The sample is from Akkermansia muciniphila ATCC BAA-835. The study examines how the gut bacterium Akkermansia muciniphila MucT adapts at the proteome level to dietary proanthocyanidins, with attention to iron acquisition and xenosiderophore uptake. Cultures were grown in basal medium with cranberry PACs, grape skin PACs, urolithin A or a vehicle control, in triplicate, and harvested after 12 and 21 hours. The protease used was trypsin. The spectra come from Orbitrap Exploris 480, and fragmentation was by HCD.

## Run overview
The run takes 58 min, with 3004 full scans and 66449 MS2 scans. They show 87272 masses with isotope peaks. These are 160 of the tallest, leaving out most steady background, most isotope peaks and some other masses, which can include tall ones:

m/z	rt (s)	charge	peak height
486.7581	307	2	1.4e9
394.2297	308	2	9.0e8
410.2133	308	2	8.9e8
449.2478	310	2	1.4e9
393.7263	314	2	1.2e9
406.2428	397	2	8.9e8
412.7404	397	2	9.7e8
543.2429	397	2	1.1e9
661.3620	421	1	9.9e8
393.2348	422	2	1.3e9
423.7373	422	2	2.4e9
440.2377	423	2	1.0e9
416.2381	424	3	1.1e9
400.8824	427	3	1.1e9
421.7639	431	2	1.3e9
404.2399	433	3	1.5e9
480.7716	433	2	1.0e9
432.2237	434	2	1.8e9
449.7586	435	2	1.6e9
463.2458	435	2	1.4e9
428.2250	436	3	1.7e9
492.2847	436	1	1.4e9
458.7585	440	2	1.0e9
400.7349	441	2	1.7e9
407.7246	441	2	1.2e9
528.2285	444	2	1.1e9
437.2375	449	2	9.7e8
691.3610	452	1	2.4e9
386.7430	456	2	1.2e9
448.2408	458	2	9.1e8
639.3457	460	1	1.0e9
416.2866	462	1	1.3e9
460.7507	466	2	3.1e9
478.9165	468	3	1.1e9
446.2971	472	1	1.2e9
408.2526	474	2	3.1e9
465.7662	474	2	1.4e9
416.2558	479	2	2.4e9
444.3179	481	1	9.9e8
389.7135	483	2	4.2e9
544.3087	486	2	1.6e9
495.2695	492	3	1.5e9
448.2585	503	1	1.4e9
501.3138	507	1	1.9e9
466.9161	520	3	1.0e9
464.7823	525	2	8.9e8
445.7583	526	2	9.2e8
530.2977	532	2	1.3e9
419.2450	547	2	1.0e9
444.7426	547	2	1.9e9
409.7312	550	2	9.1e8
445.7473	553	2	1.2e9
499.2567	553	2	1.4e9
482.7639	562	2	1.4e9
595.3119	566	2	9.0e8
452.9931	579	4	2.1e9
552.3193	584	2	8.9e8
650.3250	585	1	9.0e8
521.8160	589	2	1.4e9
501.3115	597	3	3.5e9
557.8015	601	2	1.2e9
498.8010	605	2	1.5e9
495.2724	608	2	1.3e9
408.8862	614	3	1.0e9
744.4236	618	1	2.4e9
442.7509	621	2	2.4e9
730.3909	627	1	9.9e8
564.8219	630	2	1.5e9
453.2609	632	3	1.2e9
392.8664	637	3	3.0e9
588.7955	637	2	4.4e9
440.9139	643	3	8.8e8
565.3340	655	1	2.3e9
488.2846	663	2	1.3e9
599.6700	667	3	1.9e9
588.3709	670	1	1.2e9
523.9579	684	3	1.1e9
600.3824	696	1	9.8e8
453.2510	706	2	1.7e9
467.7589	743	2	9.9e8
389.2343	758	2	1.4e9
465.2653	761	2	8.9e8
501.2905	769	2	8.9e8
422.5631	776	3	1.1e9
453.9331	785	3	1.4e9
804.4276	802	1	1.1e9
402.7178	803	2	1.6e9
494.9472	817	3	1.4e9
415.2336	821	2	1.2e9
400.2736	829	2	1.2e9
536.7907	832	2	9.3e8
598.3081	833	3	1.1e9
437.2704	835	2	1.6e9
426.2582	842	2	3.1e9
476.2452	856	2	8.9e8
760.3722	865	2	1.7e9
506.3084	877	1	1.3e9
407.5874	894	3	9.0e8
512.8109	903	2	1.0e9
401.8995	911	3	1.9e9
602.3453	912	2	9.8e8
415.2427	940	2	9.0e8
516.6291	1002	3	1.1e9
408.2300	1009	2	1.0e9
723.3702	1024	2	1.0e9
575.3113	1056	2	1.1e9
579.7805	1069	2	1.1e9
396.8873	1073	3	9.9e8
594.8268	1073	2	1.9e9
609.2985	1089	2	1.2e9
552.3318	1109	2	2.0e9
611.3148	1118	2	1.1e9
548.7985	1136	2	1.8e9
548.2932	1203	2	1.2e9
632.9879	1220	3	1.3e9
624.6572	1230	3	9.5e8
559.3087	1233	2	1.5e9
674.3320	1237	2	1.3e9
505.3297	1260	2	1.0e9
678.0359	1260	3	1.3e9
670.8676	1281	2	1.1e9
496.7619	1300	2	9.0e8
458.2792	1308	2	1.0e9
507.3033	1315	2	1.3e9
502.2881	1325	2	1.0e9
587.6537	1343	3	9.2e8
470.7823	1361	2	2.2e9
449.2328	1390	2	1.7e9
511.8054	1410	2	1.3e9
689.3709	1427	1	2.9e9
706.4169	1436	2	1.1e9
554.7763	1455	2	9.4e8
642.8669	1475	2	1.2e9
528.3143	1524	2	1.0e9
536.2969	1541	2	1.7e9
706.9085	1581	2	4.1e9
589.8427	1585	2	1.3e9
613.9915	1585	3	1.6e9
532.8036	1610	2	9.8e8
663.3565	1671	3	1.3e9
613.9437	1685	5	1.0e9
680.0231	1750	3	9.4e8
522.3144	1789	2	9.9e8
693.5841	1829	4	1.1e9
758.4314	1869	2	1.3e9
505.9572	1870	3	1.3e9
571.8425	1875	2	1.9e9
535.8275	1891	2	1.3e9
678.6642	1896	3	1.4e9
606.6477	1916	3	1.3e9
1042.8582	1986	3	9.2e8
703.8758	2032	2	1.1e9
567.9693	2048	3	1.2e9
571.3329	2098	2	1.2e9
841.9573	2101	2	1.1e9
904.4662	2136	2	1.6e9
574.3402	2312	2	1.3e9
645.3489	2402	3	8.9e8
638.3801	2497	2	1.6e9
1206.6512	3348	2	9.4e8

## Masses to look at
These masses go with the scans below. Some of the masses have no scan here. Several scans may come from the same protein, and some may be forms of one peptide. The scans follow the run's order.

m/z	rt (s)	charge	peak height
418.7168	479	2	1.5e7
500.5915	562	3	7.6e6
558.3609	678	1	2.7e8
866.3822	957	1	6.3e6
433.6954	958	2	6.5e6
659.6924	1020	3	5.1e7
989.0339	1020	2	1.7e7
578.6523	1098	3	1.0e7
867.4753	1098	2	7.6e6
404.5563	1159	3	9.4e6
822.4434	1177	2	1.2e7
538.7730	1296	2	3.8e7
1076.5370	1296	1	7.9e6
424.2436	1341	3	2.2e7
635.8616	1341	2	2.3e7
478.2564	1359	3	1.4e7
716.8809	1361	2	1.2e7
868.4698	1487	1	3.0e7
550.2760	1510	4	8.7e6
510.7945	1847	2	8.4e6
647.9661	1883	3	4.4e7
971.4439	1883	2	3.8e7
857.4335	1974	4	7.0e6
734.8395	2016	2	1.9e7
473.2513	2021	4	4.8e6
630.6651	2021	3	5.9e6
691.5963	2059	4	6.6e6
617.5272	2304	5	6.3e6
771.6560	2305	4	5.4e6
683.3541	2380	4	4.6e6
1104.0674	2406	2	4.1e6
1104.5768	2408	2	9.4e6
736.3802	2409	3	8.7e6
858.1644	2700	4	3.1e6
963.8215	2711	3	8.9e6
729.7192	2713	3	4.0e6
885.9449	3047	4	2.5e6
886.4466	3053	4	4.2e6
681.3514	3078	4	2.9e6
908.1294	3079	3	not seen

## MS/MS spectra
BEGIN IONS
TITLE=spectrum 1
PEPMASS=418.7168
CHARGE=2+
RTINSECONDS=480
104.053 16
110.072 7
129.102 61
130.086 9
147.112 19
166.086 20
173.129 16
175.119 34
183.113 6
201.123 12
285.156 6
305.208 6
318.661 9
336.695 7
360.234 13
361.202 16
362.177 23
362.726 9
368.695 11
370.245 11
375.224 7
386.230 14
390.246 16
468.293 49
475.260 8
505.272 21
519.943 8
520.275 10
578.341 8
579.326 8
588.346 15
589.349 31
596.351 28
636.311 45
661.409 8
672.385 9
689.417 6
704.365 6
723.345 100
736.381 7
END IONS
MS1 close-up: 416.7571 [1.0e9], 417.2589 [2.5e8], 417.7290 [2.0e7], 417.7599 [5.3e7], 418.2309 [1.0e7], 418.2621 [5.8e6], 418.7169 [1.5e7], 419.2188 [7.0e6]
Top hit: ISMDSKR - probable, 85%
Fragment matches: immonium M = 104.053, a_2 = 173.129, y_1 = 175.119, b_2-H2O = 183.113, b_2 = 201.123, y_5^2 = 318.661, y_6^2 = 362.177, y_3 = 390.246, y_4 = 505.272, y_5 = 636.311, y_6 = 723.345

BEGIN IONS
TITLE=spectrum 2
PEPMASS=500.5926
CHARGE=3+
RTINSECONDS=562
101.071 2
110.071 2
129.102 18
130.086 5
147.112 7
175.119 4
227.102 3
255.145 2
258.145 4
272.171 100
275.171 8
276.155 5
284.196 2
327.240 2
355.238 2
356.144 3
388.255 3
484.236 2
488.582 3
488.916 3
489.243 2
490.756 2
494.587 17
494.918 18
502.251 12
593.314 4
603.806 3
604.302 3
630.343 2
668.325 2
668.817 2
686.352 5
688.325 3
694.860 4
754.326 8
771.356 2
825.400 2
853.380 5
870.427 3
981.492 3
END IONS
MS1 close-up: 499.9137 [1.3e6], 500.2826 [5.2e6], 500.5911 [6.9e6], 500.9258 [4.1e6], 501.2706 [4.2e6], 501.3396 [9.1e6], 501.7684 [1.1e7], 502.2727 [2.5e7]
Top hit: QWNRGEVKPEEK - secure, 99%
Fragment matches: a_1 = 101.071, y_1-H2O = 129.102, y_1-NH3 = 130.086, y_1 = 147.112, internal PE = 227.102, y_2-H2O = 258.145, y_2 = 276.155, internal PEE = 356.144, y_4-H2O = 484.236, b_8-H2O^2 = 490.756, parent-H2O^3 = 494.587, parent-NH3^3 = 494.918, y_4 = 502.251, y_10^2 = 593.314, b_10-H2O^2 = 603.806, b_10-NH3^2 = 604.302, y_5 = 630.343, b_11-H2O^2 = 668.325, b_11-NH3^2 = 668.817, y_11^2 = 686.352, b_6-NH3 = 754.326, b_6 = 771.356, b_7 = 870.427, b_8-NH3 = 981.492

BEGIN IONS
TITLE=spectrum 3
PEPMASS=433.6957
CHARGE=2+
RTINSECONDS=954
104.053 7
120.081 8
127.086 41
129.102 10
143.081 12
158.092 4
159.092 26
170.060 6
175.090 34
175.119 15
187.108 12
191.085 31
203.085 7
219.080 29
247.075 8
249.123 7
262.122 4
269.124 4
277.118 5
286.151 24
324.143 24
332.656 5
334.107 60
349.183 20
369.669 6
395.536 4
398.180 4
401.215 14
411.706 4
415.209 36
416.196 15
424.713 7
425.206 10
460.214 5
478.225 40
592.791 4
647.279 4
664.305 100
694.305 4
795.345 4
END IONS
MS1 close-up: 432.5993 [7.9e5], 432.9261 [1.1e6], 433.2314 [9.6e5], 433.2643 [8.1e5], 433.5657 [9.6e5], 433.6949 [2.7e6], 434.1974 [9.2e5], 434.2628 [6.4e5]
Top hit: AMWESSR - secure, 99%
Fragment matches: immonium M = 104.053, y_1-NH3 = 158.092, immonium W = 159.092, a_2 = 175.090, y_1 = 175.119, b_2 = 203.085, y_5-NH3^2 = 324.143, y_5^2 = 332.656, y_3 = 349.183, y_6^2 = 398.180, y_4-H2O = 460.214, y_4 = 478.225, y_5-NH3 = 647.279, y_5 = 664.305, y_6 = 795.345

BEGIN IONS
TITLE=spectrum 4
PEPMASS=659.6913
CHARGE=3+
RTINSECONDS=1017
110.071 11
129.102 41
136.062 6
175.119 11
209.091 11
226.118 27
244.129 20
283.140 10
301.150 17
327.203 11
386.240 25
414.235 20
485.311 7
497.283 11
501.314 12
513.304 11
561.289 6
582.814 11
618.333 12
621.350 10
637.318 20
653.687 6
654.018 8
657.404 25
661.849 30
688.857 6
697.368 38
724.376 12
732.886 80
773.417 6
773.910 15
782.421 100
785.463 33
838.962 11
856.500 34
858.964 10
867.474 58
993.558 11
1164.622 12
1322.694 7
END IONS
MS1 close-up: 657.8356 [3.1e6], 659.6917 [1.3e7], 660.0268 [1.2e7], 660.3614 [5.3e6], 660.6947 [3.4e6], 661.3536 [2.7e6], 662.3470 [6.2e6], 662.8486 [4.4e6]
Top hit: DKGIVAASAGNHAQGVALAAR - secure, 99%
Fragment matches: immonium H = 110.071, y_1 = 175.119, b_2-H2O = 226.118, b_2 = 244.129, b_3-H2O = 283.140, b_3 = 301.150, internal ALAA = 327.203, a_4 = 386.240, b_4 = 414.235, a_5 = 485.311, y_10^2 = 497.283, y_5 = 501.314, b_5 = 513.304, b_12^2 = 561.289, y_12^2 = 582.814, y_13^2 = 618.333, y_20^3 = 621.350, parent-H2O^3 = 653.687, parent-NH3^3 = 654.018, y_7 = 657.404, y_14^2 = 661.849, y_15-NH3^2 = 688.857, y_15^2 = 697.368, y_16-NH3^2 = 724.376, y_16^2 = 732.886, y_17-H2O^2 = 773.417, y_17-NH3^2 = 773.910, y_17^2 = 782.421, y_8 = 785.463, y_18^2 = 838.962, y_9 = 856.500, y_19-NH3^2 = 858.964, y_19^2 = 867.474, y_10 = 993.558, y_12 = 1164.622, y_14 = 1322.694

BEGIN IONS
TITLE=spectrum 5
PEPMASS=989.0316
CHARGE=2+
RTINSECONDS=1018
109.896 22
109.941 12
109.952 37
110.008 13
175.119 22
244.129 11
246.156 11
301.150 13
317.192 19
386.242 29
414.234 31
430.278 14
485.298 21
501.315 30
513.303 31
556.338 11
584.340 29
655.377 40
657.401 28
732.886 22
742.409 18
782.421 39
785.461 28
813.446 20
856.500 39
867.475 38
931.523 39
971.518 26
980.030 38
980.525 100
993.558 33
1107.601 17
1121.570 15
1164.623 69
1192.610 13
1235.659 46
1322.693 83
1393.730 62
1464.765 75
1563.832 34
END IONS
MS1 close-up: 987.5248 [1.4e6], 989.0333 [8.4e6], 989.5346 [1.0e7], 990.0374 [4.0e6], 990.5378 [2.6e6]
The same neutral mass as scan 4, in a different charge state and at about the same time. Shared peaks include scan 4's y_8, y_9, y_10, y_12, y_14, y_16^2, y_17^2 and y_19^2.
Top hit: DKGIVAASAGNHAQGVALAAR - secure, 99%
Fragment matches: y_1 = 175.119, b_2 = 244.129, y_2 = 246.156, b_3 = 301.150, y_3 = 317.192, a_4 = 386.242, b_4 = 414.234, y_4 = 430.278, y_5 = 501.315, b_5 = 513.303, b_6 = 584.340, b_7 = 655.377, y_7 = 657.401, y_16^2 = 732.886, b_8 = 742.409, y_17^2 = 782.421, y_8 = 785.461, b_9 = 813.446, y_9 = 856.500, y_19^2 = 867.475, y_20^2 = 931.523, parent-H2O^2 = 980.030, parent-NH3^2 = 980.525, y_10 = 993.558, y_11 = 1107.601, b_12 = 1121.570, y_12 = 1164.623, b_13 = 1192.610, y_13 = 1235.659, y_14 = 1322.693, y_15 = 1393.730, y_16 = 1464.765, y_17 = 1563.832

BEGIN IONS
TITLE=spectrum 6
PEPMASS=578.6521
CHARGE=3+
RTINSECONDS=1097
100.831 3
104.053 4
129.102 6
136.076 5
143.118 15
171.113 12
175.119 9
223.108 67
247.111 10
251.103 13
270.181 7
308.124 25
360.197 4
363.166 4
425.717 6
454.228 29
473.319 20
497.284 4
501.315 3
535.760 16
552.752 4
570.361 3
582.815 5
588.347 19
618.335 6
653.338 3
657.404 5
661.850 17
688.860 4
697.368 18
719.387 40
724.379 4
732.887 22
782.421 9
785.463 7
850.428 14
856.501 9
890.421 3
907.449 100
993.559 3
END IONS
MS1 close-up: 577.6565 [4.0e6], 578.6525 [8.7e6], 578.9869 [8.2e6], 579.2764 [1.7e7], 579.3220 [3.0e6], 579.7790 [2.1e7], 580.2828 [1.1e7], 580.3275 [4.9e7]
Relative to scan 5, the neutral mass is about 243.11 Da lighter. Recurring here: that scan's y_1, y_5, y_7, y_8, y_9, y_10, y_16^2 and y_17^2. Moved by the same mass: scan 5's b_5 to 270.181 (b_3 here).
Top hit: GIVAASAGNHAQGVALAAR - secure, 99%
Fragment matches: a_2 = 143.118, b_2 = 171.113, y_1 = 175.119, b_3 = 270.181, y_10^2 = 497.284, y_5 = 501.315, y_12^2 = 582.815, y_13^2 = 618.335, y_14-NH3^2 = 653.338, y_7 = 657.404, y_14^2 = 661.850, y_15-NH3^2 = 688.860, y_15^2 = 697.368, y_16-NH3^2 = 724.379, y_16^2 = 732.887, y_17^2 = 782.421, y_8 = 785.463, y_9 = 856.501, y_10 = 993.559
Probably mixed in: SYGMMDGIKR (2+, m/z 579.28): b_2 = 251.103, b_3 = 308.124, y_4 = 473.319, y_5 = 588.347, y_6 = 719.387, y_7 = 850.428, y_8 = 907.449

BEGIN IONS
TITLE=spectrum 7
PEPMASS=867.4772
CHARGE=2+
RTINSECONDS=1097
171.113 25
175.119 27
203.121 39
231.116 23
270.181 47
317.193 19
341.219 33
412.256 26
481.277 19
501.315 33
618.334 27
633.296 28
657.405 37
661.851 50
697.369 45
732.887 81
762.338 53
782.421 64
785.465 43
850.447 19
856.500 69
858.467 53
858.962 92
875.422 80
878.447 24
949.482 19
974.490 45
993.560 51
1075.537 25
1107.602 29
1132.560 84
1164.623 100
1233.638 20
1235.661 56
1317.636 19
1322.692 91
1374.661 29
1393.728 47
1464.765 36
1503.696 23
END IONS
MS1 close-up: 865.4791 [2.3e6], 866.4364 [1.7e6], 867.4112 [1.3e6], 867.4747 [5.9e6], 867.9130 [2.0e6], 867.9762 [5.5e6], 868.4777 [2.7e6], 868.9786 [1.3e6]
The same neutral mass as scan 6, at another charge and at about the same time. The peaks in common include that scan's y_8, y_9, y_10, y_13^2, y_14^2, y_15^2, y_16^2 and y_17^2.
Top hit: GIVAASAGNHAQGVALAAR - secure, 99%
Fragment matches: b_2 = 171.113, y_1 = 175.119, b_3 = 270.181, y_3 = 317.193, b_4 = 341.219, b_5 = 412.256, b_6-H2O = 481.277, y_5 = 501.315, y_13^2 = 618.334, y_7 = 657.405, y_14^2 = 661.851, y_15^2 = 697.369, y_16^2 = 732.887, y_17^2 = 782.421, y_8 = 785.465, a_10 = 850.447, y_9 = 856.500, parent-H2O^2 = 858.467, parent-NH3^2 = 858.962, b_10 = 878.447, b_11 = 949.482, y_10 = 993.560, y_11 = 1107.602, y_12 = 1164.623, b_14 = 1233.638, y_13 = 1235.661, y_14 = 1322.692, y_15 = 1393.728, y_16 = 1464.765

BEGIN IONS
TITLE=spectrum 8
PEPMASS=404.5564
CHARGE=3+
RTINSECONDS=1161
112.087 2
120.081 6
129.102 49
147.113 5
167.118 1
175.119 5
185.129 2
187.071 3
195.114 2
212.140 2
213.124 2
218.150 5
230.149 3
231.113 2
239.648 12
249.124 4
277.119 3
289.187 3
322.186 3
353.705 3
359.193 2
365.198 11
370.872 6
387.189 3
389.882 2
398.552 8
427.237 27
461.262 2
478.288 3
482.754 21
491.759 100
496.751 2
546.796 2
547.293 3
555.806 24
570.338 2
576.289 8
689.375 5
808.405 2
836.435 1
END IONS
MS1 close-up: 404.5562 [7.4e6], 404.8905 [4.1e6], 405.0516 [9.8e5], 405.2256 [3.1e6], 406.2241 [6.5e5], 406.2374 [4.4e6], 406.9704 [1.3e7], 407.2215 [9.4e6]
Top hit: TKEFIDRFR - secure, 99%
Fragment matches: immonium R-NH3 = 112.087, immonium F = 120.081, y_1 = 175.119, b_2-H2O = 212.140, b_2-NH3 = 213.124, b_2 = 230.149, y_3^2 = 239.648, internal EF-CO = 249.124, internal EF = 277.119, y_2 = 322.186, y_5^2 = 353.705, b_3 = 359.193, y_8^3 = 370.872, parent-H2O^3 = 398.552, y_6^2 = 427.237, y_3-NH3 = 461.262, y_3 = 478.288, y_7-H2O^2 = 482.754, y_7^2 = 491.759, y_8-H2O^2 = 546.796, y_8-NH3^2 = 547.293, y_8^2 = 555.806, y_4-NH3 = 576.289, y_5-NH3 = 689.375, y_6-NH3 = 836.435

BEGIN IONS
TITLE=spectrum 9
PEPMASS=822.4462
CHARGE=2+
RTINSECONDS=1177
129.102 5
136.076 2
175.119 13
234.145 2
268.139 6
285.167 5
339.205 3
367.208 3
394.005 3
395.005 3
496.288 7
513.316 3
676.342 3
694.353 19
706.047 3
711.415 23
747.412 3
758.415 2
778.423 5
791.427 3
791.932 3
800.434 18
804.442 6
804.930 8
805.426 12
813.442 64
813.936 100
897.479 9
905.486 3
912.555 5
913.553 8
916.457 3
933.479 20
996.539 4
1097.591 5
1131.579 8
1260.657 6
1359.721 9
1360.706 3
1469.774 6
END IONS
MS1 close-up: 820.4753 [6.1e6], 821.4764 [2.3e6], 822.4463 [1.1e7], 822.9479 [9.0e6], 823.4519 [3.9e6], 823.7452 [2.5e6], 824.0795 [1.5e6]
Top hit: QRVYTVGEPTPLQR - secure, 99%
Fragment matches: immonium Y = 136.076, y_1 = 175.119, b_2-NH3 = 268.139, b_2 = 285.167, internal PLQ = 339.205, b_3-NH3 = 367.208, y_4-NH3 = 496.288, y_4 = 513.316, y_6 = 711.415, b_6 = 747.412, y_13^2 = 758.415, b_7 = 804.442, parent-H2O^2 = 813.442, parent-NH3^2 = 813.936, y_8 = 897.479, a_8 = 905.486, b_8-NH3 = 916.457, b_8 = 933.479, y_9 = 996.539, y_10 = 1097.591, b_10 = 1131.579, y_11 = 1260.657, y_12 = 1359.721, b_13 = 1469.774

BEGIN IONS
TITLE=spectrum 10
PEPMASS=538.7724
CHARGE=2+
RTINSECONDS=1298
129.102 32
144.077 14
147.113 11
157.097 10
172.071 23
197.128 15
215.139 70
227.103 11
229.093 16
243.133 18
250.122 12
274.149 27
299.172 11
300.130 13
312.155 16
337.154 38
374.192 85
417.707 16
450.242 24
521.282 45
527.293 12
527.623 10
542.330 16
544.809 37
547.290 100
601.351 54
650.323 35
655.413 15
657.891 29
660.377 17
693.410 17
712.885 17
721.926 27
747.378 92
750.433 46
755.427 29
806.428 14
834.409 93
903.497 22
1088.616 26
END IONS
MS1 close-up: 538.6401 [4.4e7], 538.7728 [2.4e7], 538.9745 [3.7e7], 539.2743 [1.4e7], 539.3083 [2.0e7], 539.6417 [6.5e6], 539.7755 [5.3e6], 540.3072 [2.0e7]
Top hit: EISPEAFQR - secure, 99%
Fragment matches: a_2 = 215.139, internal PE = 227.103, b_2 = 243.133, b_3-H2O = 312.155, y_6^2 = 374.192, y_7^2 = 417.707, y_3 = 450.242, y_4 = 521.282, y_5 = 650.323, y_6 = 747.378, y_7 = 834.409
Probably mixed in: NGGAILGKDKLPISCK (3+, m/z 538.64): y_1 = 147.113, b_2 = 172.071, b_3 = 229.093, y_2 = 250.122, b_4 = 300.130, y_3 = 337.154, y_5 = 547.290, y_6 = 660.377, y_8 = 903.497, y_10 = 1088.616

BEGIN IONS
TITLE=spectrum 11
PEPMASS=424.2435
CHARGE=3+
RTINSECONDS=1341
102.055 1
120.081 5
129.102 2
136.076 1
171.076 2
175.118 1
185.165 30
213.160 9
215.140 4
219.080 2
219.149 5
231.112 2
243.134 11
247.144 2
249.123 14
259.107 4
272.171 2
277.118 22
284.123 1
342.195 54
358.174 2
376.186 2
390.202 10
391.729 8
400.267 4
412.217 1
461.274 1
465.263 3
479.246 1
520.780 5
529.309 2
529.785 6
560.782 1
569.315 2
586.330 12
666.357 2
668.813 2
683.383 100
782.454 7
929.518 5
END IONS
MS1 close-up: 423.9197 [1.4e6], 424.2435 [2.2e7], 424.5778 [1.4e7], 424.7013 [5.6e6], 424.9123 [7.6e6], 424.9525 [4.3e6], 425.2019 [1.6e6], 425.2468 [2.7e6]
Top hit: VLEFVPGEKPR - secure, 99%
Fragment matches: immonium E = 102.055, immonium F = 120.081, y_1 = 175.118, a_2 = 185.165, b_2 = 213.160, internal LE-CO = 215.140, internal FV-CO = 219.149, internal LE = 243.134, internal FV = 247.144, internal EF-CO = 249.123, internal EF-H2O = 259.107, y_2 = 272.171, internal EF = 277.118, internal PGE = 284.123, y_6^2 = 342.195, internal EFV-H2O = 358.174, internal EFV = 376.186, internal LEF = 390.202, y_7^2 = 391.729, y_3 = 400.267, internal PGEK = 412.217, y_8^2 = 465.263, y_9-H2O^2 = 520.780, y_4 = 529.309, y_9^2 = 529.785, y_5 = 586.330, y_6-NH3 = 666.357, y_6 = 683.383, y_7 = 782.454, y_8 = 929.518

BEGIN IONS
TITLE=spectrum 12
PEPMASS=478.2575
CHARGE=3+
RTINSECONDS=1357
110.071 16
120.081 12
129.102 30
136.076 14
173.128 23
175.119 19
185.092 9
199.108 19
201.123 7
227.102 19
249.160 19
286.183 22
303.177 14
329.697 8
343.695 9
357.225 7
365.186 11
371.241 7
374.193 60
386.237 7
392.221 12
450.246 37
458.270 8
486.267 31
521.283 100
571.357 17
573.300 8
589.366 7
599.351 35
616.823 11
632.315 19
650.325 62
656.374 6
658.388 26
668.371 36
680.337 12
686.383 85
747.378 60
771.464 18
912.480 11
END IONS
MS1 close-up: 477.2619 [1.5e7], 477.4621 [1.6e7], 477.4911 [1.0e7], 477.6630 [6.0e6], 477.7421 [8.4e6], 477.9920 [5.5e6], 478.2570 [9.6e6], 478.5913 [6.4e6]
Against scan 10, the neutral mass is about 356.22 Da heavier. Shared peaks include scan 10's y_3, y_4, y_5, y_6 and y_6^2. Moved by the same mass: scan 10's b_2 to 599.351 (b_5 here).
Top hit: SIREISPEAFQR - secure, 99%
Fragment matches: immonium F = 120.081, a_2 = 173.128, y_1 = 175.119, internal SP = 185.092, internal PE-CO = 199.108, b_2 = 201.123, internal PE = 227.102, y_2 = 303.177, b_6^2 = 343.695, b_3 = 357.225, y_6-H2O^2 = 365.186, y_6^2 = 374.193, b_7^2 = 392.221, y_3 = 450.246, a_4 = 458.270, b_4 = 486.267, y_4 = 521.283, a_5 = 571.357, b_5 = 599.351, y_10^2 = 616.823, y_5-H2O = 632.315, y_5 = 650.325, a_6 = 658.388, b_6-H2O = 668.371, b_6 = 686.383, y_6 = 747.378, b_8 = 912.480

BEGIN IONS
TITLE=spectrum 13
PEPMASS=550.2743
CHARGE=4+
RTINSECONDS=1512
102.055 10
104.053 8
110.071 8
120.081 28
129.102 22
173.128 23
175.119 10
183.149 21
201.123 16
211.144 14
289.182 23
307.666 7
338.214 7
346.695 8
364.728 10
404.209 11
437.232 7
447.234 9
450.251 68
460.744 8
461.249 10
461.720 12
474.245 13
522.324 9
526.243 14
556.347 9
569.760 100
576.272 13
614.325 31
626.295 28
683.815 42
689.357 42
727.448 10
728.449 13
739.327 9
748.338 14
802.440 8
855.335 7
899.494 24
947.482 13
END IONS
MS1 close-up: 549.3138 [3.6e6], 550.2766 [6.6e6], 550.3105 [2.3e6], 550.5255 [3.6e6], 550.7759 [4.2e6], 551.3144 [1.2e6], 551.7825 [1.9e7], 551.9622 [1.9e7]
Top hit: KKGIEFEDISEDDDVRFR - secure, 99%
Fragment matches: immonium E = 102.055, immonium F = 120.081, b_2^2 = 129.102, internal IS-CO = 173.128, y_1 = 175.119, internal IS = 201.123, y_4^2 = 289.182, y_5^2 = 346.695, y_6^2 = 404.209, y_7^2 = 461.720, b_8^2 = 474.245, y_8^2 = 526.243, b_5 = 556.347, y_9^2 = 569.760, y_10^2 = 626.295, y_11^2 = 683.815, y_12-H2O^2 = 739.327, y_12^2 = 748.338, b_8 = 947.482

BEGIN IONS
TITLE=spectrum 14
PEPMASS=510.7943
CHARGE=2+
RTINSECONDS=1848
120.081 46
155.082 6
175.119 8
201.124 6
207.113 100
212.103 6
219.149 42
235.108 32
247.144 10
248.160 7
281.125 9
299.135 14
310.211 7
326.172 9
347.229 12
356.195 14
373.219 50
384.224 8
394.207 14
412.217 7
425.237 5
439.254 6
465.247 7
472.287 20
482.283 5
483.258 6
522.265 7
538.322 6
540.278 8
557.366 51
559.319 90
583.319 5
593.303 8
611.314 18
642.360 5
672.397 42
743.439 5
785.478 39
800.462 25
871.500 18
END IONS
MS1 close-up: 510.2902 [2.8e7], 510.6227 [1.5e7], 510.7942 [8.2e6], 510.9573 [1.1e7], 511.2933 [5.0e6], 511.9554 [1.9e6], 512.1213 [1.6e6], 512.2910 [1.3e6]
Top hit: SFLDPIVTK picked at isotope +1 - secure, 99%
Fragment matches: immonium F = 120.081, internal VT = 201.124, a_2 = 207.113, b_2 = 235.108, y_2 = 248.160, internal PIV = 310.211, internal LDP = 326.172, y_3 = 347.229, internal DPIV = 425.237, internal LDPI = 439.254, y_5 = 557.366, y_6 = 672.397, y_7 = 785.478

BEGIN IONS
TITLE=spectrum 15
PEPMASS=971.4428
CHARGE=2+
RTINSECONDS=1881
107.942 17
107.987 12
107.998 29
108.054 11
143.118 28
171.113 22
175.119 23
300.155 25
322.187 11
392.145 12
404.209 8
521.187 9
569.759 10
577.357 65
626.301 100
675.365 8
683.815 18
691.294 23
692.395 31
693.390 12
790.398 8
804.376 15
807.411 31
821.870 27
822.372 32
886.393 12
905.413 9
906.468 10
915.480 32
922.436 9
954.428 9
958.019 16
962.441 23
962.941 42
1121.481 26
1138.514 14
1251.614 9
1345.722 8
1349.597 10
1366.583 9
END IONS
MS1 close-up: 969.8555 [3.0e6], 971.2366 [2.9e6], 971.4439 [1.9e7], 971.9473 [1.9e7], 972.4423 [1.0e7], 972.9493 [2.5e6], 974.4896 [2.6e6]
Relative to scan 13, this peptide measures about 256.20 Da lighter. Recurring here: scan 13's y_1, y_9^2, y_10^2 and y_11^2. Moved by the same mass: scan 13's b_5 to 300.155 (b_3 here), b_8 to 691.294 (b_6 here).
Top hit: GIEFEDISEDDDVRFR - secure, 99%
Fragment matches: a_2 = 143.118, b_2 = 171.113, y_1 = 175.119, b_3 = 300.155, y_2 = 322.187, internal FED = 392.145, internal EFED = 521.187, y_9^2 = 569.759, y_4 = 577.357, y_10^2 = 626.301, y_11^2 = 683.815, b_6 = 691.294, b_7 = 804.376, y_6 = 807.411, y_13^2 = 821.870, y_13^2+i = 822.372, y_14^2 = 886.393, y_7-NH3 = 905.413, y_7 = 922.436, parent-H2O^2 = 962.441, parent-H2O^2+i = 962.941, y_9-NH3 = 1121.481, y_9 = 1138.514, y_11-NH3 = 1349.597

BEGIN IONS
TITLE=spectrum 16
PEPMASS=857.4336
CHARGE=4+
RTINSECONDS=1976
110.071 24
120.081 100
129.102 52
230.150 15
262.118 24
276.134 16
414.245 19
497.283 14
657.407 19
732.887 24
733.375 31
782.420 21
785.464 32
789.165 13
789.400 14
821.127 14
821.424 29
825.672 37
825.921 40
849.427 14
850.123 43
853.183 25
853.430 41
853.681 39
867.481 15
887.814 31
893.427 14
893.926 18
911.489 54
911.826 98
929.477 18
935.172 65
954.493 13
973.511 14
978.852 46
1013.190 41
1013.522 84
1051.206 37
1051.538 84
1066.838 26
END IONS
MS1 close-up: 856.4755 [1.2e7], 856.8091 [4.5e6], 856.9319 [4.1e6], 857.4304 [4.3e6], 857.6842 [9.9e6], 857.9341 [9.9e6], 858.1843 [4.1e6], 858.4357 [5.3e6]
Compared with scan 4, the neutral mass is about 1449.65 Da heavier. The peaks in common include that scan's y_7, y_8, y_10^2, y_16^2, y_17^2 and y_19^2.
Top hit: GAFNCMAALSQEARDKGIVAASAGNHAQGVALAAR - probable, 90%
Fragment matches: immonium H = 110.071, immonium F = 120.081, internal FN = 262.118, b_3 = 276.134, y_10^2 = 497.283, y_7 = 657.407, y_16^2 = 732.887, y_17^2 = 782.420, y_8 = 785.464, y_26^3 = 850.123, parent-NH3^4 = 853.183, parent-NH3^4+i = 853.430, parent-NH3^4+2i = 853.681, y_19^2 = 867.481, y_27^3 = 887.814, y_28^3 = 911.489, y_28^3+i = 911.826, y_29^3 = 935.172, y_30^3 = 978.852, y_31^3 = 1013.190, y_31^3+i = 1013.522, y_32^3 = 1051.206, y_32^3+i = 1051.538

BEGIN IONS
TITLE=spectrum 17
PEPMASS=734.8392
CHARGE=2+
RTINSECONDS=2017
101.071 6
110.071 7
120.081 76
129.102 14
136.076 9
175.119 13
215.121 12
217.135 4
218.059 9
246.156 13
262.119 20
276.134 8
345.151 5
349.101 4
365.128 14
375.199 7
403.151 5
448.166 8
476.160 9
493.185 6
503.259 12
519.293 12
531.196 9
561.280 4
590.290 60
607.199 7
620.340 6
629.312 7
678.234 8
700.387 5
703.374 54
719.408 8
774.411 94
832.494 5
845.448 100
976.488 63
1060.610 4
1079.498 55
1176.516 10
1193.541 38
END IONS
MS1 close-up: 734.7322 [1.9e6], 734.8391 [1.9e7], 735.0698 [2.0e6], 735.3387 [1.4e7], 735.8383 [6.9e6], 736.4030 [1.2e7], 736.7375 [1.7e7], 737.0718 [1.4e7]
Top hit: GAFNCMAALSQEAR - secure, 99%
Fragment matches: a_2 = 101.071, immonium F = 120.081, y_1 = 175.119, internal NC = 218.059, y_2 = 246.156, internal FN = 262.119, b_3 = 276.134, internal NCM = 349.101, internal FNC = 365.128, y_3 = 375.199, b_5-NH3 = 476.160, b_5 = 493.185, y_4 = 503.259, y_5 = 590.290, b_6-NH3 = 607.199, b_7-NH3 = 678.234, y_6 = 703.374, y_7 = 774.411, y_8 = 845.448, y_9 = 976.488, y_10 = 1079.498, y_11-NH3 = 1176.516, y_11 = 1193.541

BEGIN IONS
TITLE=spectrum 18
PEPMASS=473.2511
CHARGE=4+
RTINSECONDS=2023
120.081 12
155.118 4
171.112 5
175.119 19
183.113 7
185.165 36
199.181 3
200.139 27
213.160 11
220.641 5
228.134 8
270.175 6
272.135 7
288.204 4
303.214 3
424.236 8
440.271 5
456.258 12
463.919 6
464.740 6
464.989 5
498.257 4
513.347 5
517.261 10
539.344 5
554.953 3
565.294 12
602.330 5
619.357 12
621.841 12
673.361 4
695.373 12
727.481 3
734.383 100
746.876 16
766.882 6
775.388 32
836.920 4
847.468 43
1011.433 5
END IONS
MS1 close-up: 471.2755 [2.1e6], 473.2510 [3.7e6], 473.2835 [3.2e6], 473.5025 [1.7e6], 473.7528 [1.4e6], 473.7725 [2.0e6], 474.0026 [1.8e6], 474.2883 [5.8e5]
Top hit: NLLGCFLFRGDDVHKR - secure, 99%
Fragment matches: immonium F = 120.081, internal LG = 171.112, y_1 = 175.119, a_2 = 200.139, y_3^2 = 220.641, b_2 = 228.134, y_4^2 = 270.175, y_2 = 303.214, y_3 = 440.271, y_11^3 = 463.919, y_12^3 = 498.257, y_13^3 = 517.261, y_4 = 539.344, y_14^3 = 554.953, y_9^2 = 565.294, y_10^2 = 621.841, y_11^2 = 695.373, y_12^2 = 746.876, y_13-NH3^2 = 766.882, y_13^2 = 775.388

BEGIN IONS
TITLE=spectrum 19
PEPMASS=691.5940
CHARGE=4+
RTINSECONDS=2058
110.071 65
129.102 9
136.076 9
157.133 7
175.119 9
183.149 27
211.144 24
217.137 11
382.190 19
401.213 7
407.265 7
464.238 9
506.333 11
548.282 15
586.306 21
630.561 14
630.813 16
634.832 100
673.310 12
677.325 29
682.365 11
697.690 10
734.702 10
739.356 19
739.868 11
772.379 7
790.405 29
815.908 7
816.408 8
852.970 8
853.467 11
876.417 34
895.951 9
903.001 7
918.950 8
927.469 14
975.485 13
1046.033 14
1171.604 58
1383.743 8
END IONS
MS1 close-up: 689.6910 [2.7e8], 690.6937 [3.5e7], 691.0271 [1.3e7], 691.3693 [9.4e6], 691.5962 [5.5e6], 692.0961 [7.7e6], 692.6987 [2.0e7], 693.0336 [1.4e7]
Top hit: MIHYQPELCQHPLFVHIEFPER - probable, 90%
Fragment matches: immonium H = 110.071, immonium Y = 136.076, y_1 = 175.119, internal PL-CO = 183.149, internal PL = 211.144, a_2 = 217.137, b_3 = 382.190, y_3 = 401.213, y_7^2 = 464.238, y_4 = 548.282, y_20^4 = 630.561, y_20^4+i = 630.813, b_5 = 673.310, y_5 = 677.325, y_17^3 = 697.690, b_18^3 = 739.356, y_6 = 790.405, b_15^2 = 918.950, y_7 = 927.469, y_17^2 = 1046.033, y_11 = 1383.743

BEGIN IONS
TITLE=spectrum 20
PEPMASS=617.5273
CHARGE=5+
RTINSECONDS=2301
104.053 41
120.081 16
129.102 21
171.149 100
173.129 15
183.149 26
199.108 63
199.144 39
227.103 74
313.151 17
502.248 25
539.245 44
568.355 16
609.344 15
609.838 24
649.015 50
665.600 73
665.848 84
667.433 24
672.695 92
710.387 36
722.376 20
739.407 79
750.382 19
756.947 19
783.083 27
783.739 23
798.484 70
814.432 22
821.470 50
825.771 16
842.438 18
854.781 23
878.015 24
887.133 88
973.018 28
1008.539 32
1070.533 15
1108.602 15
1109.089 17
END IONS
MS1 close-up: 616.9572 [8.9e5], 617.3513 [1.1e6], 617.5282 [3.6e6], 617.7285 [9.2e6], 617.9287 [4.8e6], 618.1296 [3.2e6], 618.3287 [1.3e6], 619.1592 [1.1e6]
Top hit: VVPEPSGAMSLAGFLKQWNRGEVKPEEK - probable, 90%
Fragment matches: immonium M = 104.053, immonium F = 120.081, y_1-H2O = 129.102, a_2 = 171.149, internal PE-CO = 199.108, b_2 = 199.144, internal PE = 227.103, internal PSGA = 313.151, y_4 = 502.248, internal PEPSGA = 539.245, y_16^3 = 649.015, y_17^3 = 672.695, y_18^3 = 710.387, y_19^3 = 739.407, y_12^2 = 750.382, y_20^3 = 783.083, y_13^2 = 814.432, y_22^3 = 825.771, y_23^3 = 854.781, y_24^3 = 887.133, y_16^2 = 973.018, y_17^2 = 1008.539, y_19^2 = 1108.602

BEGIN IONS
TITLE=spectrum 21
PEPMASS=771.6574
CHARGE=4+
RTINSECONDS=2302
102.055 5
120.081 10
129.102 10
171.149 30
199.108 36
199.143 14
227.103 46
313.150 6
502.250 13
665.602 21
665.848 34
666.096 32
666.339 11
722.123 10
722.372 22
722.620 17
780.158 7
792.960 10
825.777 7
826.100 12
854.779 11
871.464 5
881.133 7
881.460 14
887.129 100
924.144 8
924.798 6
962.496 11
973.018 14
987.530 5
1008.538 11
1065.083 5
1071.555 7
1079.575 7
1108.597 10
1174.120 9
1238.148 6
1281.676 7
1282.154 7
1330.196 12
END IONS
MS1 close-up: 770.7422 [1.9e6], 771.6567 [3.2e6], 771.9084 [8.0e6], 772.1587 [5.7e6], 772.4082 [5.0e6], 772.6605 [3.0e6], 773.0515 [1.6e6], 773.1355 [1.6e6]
The same neutral mass as scan 20, in a different charge state and at about the same time. The peaks in common include that scan's b_2, y_4, y_16^2, y_17^2, y_19^2, y_22^3, y_23^3 and y_24^3.
Top hit: VVPEPSGAMSLAGFLKQWNRGEVKPEEK - probable, 90%
Fragment matches: immonium E = 102.055, immonium F = 120.081, y_1-H2O = 129.102, a_2 = 171.149, internal PE-CO = 199.108, b_2 = 199.143, internal PE = 227.103, internal PSGA = 313.150, y_4 = 502.250, b_7 = 666.339, y_26^4 = 722.123, y_26^4+i = 722.372, y_26^4+2i = 722.620, y_22^3 = 825.777, y_23^3 = 854.779, y_24^3 = 887.129, y_26^3 = 962.496, y_16^2 = 973.018, y_17^2 = 1008.538, y_18^2 = 1065.083, y_19^2 = 1108.597, y_20^2 = 1174.120, y_22^2 = 1238.148, y_23^2 = 1281.676, y_24^2 = 1330.196

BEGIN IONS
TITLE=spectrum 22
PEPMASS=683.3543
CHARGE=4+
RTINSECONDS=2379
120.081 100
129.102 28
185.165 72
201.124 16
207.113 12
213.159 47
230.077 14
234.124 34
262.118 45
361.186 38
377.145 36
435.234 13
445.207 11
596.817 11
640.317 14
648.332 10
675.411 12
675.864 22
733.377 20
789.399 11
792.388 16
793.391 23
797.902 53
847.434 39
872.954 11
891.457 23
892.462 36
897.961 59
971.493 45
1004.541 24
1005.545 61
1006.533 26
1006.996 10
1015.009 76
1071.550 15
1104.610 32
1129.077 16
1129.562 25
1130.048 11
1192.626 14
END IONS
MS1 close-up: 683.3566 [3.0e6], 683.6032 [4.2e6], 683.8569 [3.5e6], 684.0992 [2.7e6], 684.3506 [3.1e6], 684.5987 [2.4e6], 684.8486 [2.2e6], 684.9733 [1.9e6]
Top hit: VLFNDLSFTVEDGERIALAGHNGAGK - probable, 90%
Fragment matches: immonium F = 120.081, y_1-H2O = 129.102, a_2 = 185.165, internal LS = 201.124, b_2 = 213.159, internal ND = 230.077, internal FND = 377.145, y_7 = 640.317, y_14^2 = 675.864, y_15^2 = 733.377, y_16^2 = 797.902, y_17^2 = 847.434, y_18^2 = 897.961, y_19^2 = 971.493, y_20^2 = 1015.009, y_21^2 = 1071.550
Probably mixed in: NFVLVELDYPR (2+, m/z 682.87): b_2 = 262.118, b_3 = 361.186, y_3 = 435.234, y_6 = 792.388, y_7 = 891.457, y_8 = 1004.541

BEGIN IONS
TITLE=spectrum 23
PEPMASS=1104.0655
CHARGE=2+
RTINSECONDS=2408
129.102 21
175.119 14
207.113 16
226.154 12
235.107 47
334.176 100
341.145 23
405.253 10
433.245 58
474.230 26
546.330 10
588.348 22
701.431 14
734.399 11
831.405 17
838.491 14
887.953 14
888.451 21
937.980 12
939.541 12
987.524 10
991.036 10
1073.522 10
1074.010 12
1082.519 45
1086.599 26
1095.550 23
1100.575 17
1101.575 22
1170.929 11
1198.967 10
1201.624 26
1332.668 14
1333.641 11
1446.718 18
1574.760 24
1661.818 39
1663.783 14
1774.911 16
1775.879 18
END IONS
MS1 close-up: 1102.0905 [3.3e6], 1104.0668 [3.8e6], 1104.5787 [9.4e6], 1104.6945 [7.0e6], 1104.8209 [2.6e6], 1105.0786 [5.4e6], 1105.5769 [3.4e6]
Top hit: SFVVISGANMDFTHLTQIAR - secure, 99%
Fragment matches: y_1 = 175.119, a_2 = 207.113, b_2 = 235.107, b_3 = 334.176, a_4 = 405.253, b_4 = 433.245, b_5 = 546.330, y_5 = 588.348, y_6 = 701.431, y_15^2 = 831.405, y_7 = 838.491, y_16^2 = 887.953, y_16^2+i = 888.451, y_8 = 939.541, y_9 = 1086.599, parent-NH3^2 = 1095.550, y_10 = 1201.624, y_11 = 1332.668, y_12 = 1446.718, y_14 = 1574.760, y_15 = 1661.818, y_16 = 1774.911

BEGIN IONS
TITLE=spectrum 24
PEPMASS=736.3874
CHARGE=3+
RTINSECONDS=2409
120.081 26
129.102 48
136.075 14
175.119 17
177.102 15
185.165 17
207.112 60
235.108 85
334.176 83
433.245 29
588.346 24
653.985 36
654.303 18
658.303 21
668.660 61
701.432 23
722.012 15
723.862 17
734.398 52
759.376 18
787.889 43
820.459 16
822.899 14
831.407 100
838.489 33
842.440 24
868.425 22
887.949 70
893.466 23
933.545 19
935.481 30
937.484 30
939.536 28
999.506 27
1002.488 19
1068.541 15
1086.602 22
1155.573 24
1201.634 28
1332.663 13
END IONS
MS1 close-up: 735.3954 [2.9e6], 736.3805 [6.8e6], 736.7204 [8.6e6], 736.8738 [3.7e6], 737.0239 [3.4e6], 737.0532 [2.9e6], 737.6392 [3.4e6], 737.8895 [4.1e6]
The same neutral mass as scan 23, in a different charge state and at about the same time. The peaks in common include that scan's y_6, y_7, y_8, y_9, y_10, y_11, y_15^2 and y_16^2.
Top hit: SFVVISGANMDFTHLTQIAR - probable, 90%
Fragment matches: immonium F = 120.081, y_1 = 175.119, a_2 = 207.112, b_2 = 235.108, b_3 = 334.176, b_4 = 433.245, y_5 = 588.346, y_6 = 701.432, y_12^2 = 723.862, y_13^2 = 759.376, y_14^2 = 787.889, y_15-NH3^2 = 822.899, y_15^2 = 831.407, y_7 = 838.489, y_16^2 = 887.949, y_17^2 = 937.484, y_8 = 939.536, y_9 = 1086.602, y_10 = 1201.634, y_11 = 1332.663

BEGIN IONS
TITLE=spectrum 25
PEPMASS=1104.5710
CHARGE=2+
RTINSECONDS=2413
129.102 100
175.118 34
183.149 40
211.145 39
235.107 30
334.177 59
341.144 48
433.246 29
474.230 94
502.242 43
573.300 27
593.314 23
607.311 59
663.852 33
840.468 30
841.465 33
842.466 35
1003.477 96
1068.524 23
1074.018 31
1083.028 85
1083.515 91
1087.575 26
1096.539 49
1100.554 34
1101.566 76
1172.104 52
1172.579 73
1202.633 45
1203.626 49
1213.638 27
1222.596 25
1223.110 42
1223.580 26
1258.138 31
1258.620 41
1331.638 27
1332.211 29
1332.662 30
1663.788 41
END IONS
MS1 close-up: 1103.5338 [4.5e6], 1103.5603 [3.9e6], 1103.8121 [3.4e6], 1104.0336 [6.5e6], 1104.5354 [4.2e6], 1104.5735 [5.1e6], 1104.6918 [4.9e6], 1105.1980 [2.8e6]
Top hit: SFVVISGANMDFTHLTQIAR picked at isotope +1 - uncertain, 50%
Fragment matches: y_1 = 175.118, b_2 = 235.107, b_3 = 334.177, b_4 = 433.246, y_11 = 1332.662

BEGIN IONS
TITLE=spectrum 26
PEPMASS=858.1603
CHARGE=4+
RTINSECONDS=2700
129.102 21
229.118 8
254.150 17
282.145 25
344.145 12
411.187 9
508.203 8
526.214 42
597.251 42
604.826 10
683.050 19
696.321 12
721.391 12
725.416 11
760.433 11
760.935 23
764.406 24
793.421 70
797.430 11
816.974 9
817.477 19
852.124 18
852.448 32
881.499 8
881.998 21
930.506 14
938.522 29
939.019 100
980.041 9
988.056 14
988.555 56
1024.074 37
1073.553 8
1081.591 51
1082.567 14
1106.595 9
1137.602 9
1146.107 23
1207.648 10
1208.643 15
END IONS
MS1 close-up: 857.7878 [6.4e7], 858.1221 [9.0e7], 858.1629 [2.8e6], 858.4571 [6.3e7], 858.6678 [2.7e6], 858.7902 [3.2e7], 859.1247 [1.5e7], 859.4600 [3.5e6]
Top hit: HTQVAFFSQTHADDLDPDKTILECVEAAATR - uncertain, 40%
Fragment matches: no assignments

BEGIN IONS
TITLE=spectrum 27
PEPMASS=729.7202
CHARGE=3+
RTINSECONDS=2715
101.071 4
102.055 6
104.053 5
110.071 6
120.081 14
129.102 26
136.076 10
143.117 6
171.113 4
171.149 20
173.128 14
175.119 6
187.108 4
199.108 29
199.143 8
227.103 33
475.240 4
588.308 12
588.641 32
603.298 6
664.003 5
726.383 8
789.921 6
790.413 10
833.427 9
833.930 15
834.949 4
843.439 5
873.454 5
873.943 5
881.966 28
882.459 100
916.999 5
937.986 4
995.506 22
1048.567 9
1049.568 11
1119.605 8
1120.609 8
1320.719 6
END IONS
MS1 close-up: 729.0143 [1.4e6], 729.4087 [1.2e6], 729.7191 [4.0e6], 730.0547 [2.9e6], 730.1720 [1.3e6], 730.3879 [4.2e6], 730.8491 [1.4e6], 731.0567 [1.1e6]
Relative to scan 21, the neutral mass is about 896.46 Da lighter. The peaks in common include scan 21's b_2. Shifted by that mass, divided by the ion's charge: scan 21's y_22^2 to 789.921 (y_14^2 here), y_23^2 to 833.427 (y_15^2 here).
Top hit: VVPEPSGAMSLAGFLKQWNR - probable, 90%
Fragment matches: immonium Q = 101.071, immonium E = 102.055, immonium M = 104.053, immonium F = 120.081, a_2 = 171.149, y_1 = 175.119, b_2 = 199.143, y_3 = 475.240, y_4 = 603.298, y_14^2 = 789.921, y_15^2 = 833.427, y_15^2+i = 833.930, y_8 = 1048.567, y_8+i = 1049.568, y_9 = 1119.605, y_9+i = 1120.609

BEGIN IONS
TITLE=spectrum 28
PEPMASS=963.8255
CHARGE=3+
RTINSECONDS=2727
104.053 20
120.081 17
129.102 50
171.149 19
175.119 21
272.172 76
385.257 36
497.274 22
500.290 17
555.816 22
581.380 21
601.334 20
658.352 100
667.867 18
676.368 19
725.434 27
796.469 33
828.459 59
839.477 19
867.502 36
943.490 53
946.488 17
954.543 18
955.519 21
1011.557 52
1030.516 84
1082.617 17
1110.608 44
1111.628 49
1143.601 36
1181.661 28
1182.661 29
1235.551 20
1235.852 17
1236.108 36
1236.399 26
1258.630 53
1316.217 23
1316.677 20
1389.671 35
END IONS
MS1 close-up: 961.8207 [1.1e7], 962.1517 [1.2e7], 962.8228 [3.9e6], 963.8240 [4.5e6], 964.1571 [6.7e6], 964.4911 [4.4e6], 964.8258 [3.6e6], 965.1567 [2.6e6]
Top hit: VREGGILAASGVATSMMDLSDGLGTDLPR - secure, 99%
Fragment matches: immonium M = 104.053, b_2-NH3^2 = 120.081, y_1 = 175.119, y_2 = 272.172, y_3 = 385.257, b_11-H2O^2 = 497.274, y_4 = 500.290, b_12^2 = 555.816, y_5 = 601.334, y_6 = 658.352, b_15-H2O^2 = 676.368, b_7 = 725.434, b_8 = 796.469, y_8 = 828.459, b_9 = 867.502, y_9 = 943.490, b_10 = 954.543, b_11 = 1011.557, y_10 = 1030.516, y_11 = 1143.601, b_13 = 1181.661, b_13+i = 1182.661, y_12 = 1258.630, y_13 = 1389.671

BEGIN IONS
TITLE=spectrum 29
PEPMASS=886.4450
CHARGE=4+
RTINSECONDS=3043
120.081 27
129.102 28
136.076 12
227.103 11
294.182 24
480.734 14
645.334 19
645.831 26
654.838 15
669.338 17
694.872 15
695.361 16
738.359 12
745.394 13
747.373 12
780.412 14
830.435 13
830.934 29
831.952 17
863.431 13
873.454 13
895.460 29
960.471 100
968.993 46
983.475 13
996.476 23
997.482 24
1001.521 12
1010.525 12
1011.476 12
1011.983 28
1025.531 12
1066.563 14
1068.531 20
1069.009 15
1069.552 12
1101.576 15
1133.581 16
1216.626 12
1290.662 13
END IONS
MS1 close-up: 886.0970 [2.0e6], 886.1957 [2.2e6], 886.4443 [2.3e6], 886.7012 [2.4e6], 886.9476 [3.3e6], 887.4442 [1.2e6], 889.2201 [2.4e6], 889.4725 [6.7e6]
Top hit: LAAEHFPETPLTVIGEMTAETASALPPGYRHFS picked at isotope +2 - uncertain, 60%
Fragment matches: immonium F = 120.081, immonium Y = 136.076, y_8^2 = 480.734, b_12-H2O^2 = 645.334, b_12-H2O^2+i = 645.831, b_6 = 669.338, b_13-H2O^2 = 694.872, y_7 = 863.431, y_8 = 960.471, b_9 = 996.476, b_9+i = 997.482, y_19^2 = 1011.476, y_19^2+i = 1011.983

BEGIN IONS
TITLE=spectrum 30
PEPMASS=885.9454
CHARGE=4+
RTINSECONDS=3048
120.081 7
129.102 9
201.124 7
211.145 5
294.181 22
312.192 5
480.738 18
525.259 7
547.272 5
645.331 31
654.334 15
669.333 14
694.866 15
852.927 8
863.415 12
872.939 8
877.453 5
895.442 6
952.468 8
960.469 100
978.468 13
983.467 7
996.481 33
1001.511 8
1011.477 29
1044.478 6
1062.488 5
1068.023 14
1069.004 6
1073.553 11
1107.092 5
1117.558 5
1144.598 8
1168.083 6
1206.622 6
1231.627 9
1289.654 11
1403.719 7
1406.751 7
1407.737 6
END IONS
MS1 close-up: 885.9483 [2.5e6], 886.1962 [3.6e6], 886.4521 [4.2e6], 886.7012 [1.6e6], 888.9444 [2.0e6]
Top hit: LAAEHFPETPLTVIGEMTAETASALPPGYRHFS - probable, 90%
Fragment matches: immonium F = 120.081, internal TV = 201.124, internal PL = 211.145, internal TPL-H2O = 294.181, internal TPL = 312.192, y_8^2 = 480.738, b_10^2 = 547.272, b_12-H2O^2 = 645.331, b_12^2 = 654.334, b_6 = 669.333, b_13-H2O^2 = 694.866, y_16^2 = 852.927, y_7 = 863.415, b_8 = 895.442, y_8 = 960.469, b_9-H2O = 978.468, b_9 = 996.481, y_19^2 = 1011.477, y_20^2 = 1068.023, y_9 = 1073.553, y_21^2 = 1117.558, y_10 = 1144.598, y_22^2 = 1168.083, b_11 = 1206.622, y_11 = 1231.627, b_12-H2O = 1289.654, y_13 = 1403.719, b_13 = 1406.751

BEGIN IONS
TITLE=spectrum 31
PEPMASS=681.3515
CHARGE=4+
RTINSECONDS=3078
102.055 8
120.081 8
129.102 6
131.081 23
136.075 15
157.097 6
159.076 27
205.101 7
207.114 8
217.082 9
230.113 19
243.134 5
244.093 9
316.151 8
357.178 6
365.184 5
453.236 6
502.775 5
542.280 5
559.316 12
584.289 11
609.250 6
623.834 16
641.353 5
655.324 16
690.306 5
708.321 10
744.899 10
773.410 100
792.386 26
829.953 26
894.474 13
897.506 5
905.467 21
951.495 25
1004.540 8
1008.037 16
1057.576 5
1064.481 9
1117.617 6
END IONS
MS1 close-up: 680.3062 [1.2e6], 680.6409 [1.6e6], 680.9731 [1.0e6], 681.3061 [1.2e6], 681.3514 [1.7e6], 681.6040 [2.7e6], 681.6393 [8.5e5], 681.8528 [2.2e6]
Top hit: SAAYSEVLNEIGELELVLHAHNSAR - secure, 99%
Fragment matches: immonium E = 102.055, a_2 = 131.081, immonium Y = 136.075, b_2 = 159.076, internal SE = 217.082, b_3 = 230.113, internal EI = 243.134, internal NE = 244.093, internal SEV = 316.151, internal LNE = 357.178, y_8^2 = 453.236, y_9^2 = 502.775, y_10^2 = 559.316, y_5 = 584.289, b_6 = 609.250, y_11^2 = 623.834, y_6 = 655.324, b_7-H2O = 690.306, b_7 = 708.321, y_13^2 = 744.899, y_14^2 = 773.410, y_7 = 792.386, y_15^2 = 829.953, y_16^2 = 894.474, y_8 = 905.467, y_17^2 = 951.495, y_9 = 1004.540, y_18^2 = 1008.037, y_19^2 = 1057.576, b_10 = 1064.481, y_10 = 1117.617

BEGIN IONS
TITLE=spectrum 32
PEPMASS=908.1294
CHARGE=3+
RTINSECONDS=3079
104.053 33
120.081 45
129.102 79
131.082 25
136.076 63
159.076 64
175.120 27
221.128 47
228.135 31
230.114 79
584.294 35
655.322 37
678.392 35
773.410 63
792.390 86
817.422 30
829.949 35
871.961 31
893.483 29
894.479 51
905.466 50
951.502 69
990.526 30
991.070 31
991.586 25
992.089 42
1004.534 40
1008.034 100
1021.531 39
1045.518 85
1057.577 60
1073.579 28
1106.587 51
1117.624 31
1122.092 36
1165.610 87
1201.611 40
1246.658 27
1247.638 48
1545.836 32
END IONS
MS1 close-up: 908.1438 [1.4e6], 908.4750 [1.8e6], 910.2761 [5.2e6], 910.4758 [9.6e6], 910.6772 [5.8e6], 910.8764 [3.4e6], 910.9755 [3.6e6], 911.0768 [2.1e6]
The same neutral mass as scan 31, in a different charge state and at about the same time. Shared peaks include scan 31's y_9, y_10, y_14^2, y_15^2, y_16^2, y_17^2, y_18^2 and y_19^2.
Top hit: SAAYSEVLNEIGELELVLHAHNSAR - secure, 99%
Fragment matches: a_2 = 131.082, immonium Y = 136.076, b_2 = 159.076, y_1 = 175.120, internal LN = 228.135, b_3 = 230.114, y_5 = 584.294, y_6 = 655.322, y_14^2 = 773.410, y_7 = 792.390, y_15^2 = 829.949, y_16^2 = 894.479, y_8 = 905.466, y_17^2 = 951.502, y_9 = 1004.534, y_18^2 = 1008.034, y_19^2 = 1057.577, y_10 = 1117.624, y_20^2 = 1122.092, y_21^2 = 1165.610, y_11 = 1246.658, y_14 = 1545.836

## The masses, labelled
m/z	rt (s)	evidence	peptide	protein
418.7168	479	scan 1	ISMDSKR	threonine ammonia-lyase (B2UPE5)
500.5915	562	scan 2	QWNRGEVKPEEK	threonine ammonia-lyase (B2UPE5)
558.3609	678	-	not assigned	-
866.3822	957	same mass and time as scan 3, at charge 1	AMWESSR	threonine ammonia-lyase (B2UPE5)
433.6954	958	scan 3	AMWESSR	threonine ammonia-lyase (B2UPE5)
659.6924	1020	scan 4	DKGIVAASAGNHAQGVALAAR	threonine ammonia-lyase (B2UPE5)
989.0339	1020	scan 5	DKGIVAASAGNHAQGVALAAR	threonine ammonia-lyase (B2UPE5)
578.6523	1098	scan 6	GIVAASAGNHAQGVALAAR	threonine ammonia-lyase (B2UPE5)
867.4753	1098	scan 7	GIVAASAGNHAQGVALAAR	threonine ammonia-lyase (B2UPE5)
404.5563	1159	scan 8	TKEFIDRFR	ABC transporter related (B2UQW8)
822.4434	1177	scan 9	QRVYTVGEPTPLQR	threonine ammonia-lyase (B2UPE5)
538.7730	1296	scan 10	EISPEAFQR	threonine ammonia-lyase (B2UPE5)
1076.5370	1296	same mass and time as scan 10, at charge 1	EISPEAFQR	threonine ammonia-lyase (B2UPE5)
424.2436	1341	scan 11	VLEFVPGEKPR	ABC transporter related (B2UQW8)
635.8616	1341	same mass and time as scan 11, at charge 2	VLEFVPGEKPR	ABC transporter related (B2UQW8)
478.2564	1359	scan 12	SIREISPEAFQR	threonine ammonia-lyase (B2UPE5)
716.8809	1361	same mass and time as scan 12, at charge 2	SIREISPEAFQR	threonine ammonia-lyase (B2UPE5)
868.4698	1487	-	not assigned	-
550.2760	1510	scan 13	KKGIEFEDISEDDDVRFR	threonine ammonia-lyase (B2UPE5)
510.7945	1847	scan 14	SFLDPIVTK picked at isotope +1	ABC transporter related (B2UQW8)
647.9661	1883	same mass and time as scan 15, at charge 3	GIEFEDISEDDDVRFR	threonine ammonia-lyase (B2UPE5)
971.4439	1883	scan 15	GIEFEDISEDDDVRFR	threonine ammonia-lyase (B2UPE5)
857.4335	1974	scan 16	GAFNCMAALSQEARDKGIVAASAGNHAQGVALAAR	threonine ammonia-lyase (B2UPE5)
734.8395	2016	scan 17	GAFNCMAALSQEAR	threonine ammonia-lyase (B2UPE5)
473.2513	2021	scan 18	NLLGCFLFRGDDVHKR	ABC transporter related (B2UQW8)
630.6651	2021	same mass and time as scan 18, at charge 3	NLLGCFLFRGDDVHKR	ABC transporter related (B2UQW8)
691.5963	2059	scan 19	MIHYQPELCQHPLFVHIEFPER	threonine ammonia-lyase (B2UPE5)
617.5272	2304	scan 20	VVPEPSGAMSLAGFLKQWNRGEVKPEEK	threonine ammonia-lyase (B2UPE5)
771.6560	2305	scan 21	VVPEPSGAMSLAGFLKQWNRGEVKPEEK	threonine ammonia-lyase (B2UPE5)
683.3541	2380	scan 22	VLFNDLSFTVEDGERIALAGHNGAGK	ABC transporter related (B2UQW8)
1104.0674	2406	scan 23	SFVVISGANMDFTHLTQIAR	threonine ammonia-lyase (B2UPE5)
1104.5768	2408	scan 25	SFVVISGANMDFTHLTQIAR picked at isotope +1 (only a guess)	threonine ammonia-lyase (B2UPE5), if the peptide is right
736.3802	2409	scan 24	SFVVISGANMDFTHLTQIAR	threonine ammonia-lyase (B2UPE5)
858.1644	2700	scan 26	HTQVAFFSQTHADDLDPDKTILECVEAAATR (only a guess)	ABC transporter related (B2UQW8), if the peptide is right
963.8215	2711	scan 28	VREGGILAASGVATSMMDLSDGLGTDLPR	thiL
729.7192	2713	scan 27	VVPEPSGAMSLAGFLKQWNR	threonine ammonia-lyase (B2UPE5)
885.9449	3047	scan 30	LAAEHFPETPLTVIGEMTAETASALPPGYRHFS	thiL
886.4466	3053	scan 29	LAAEHFPETPLTVIGEMTAETASALPPGYRHFS picked at isotope +2 (uncertain)	thiL, if the peptide is right
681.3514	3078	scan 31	SAAYSEVLNEIGELELVLHAHNSAR	ABC transporter related (B2UQW8)
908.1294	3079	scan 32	SAAYSEVLNEIGELELVLHAHNSAR	ABC transporter related (B2UQW8)

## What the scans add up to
- Scans 1, 2, 3, 4, 5, 6, 7, 9, 10, 12, 13, 15, 16, 17, 19, 20, 21, 23, 24 and 27: 16 peptides of threonine ammonia-lyase (Amuc_0585, B2UPE5). These scans cover residues 36-49, 76-110, 291-345, 359-365, 416-455 and 516-527 of its 538 residues. Scan 25 may belong here too.
- Scans 8, 11, 14, 18, 22, 31 and 32: 6 peptides of ABC transporter related (Amuc_1027, B2UQW8). These scans cover residues 16-41, 114-138, 273-281, 426-441 and 502-521 of its 664 residues. Scan 26 may belong here too.
- Scans 28 and 30: 2 peptides of Thiamine-monophosphate kinase (thiL, B2UPF2). These scans cover residues 187-215 and 266-298 of its 298 residues. Scan 29 may belong here too.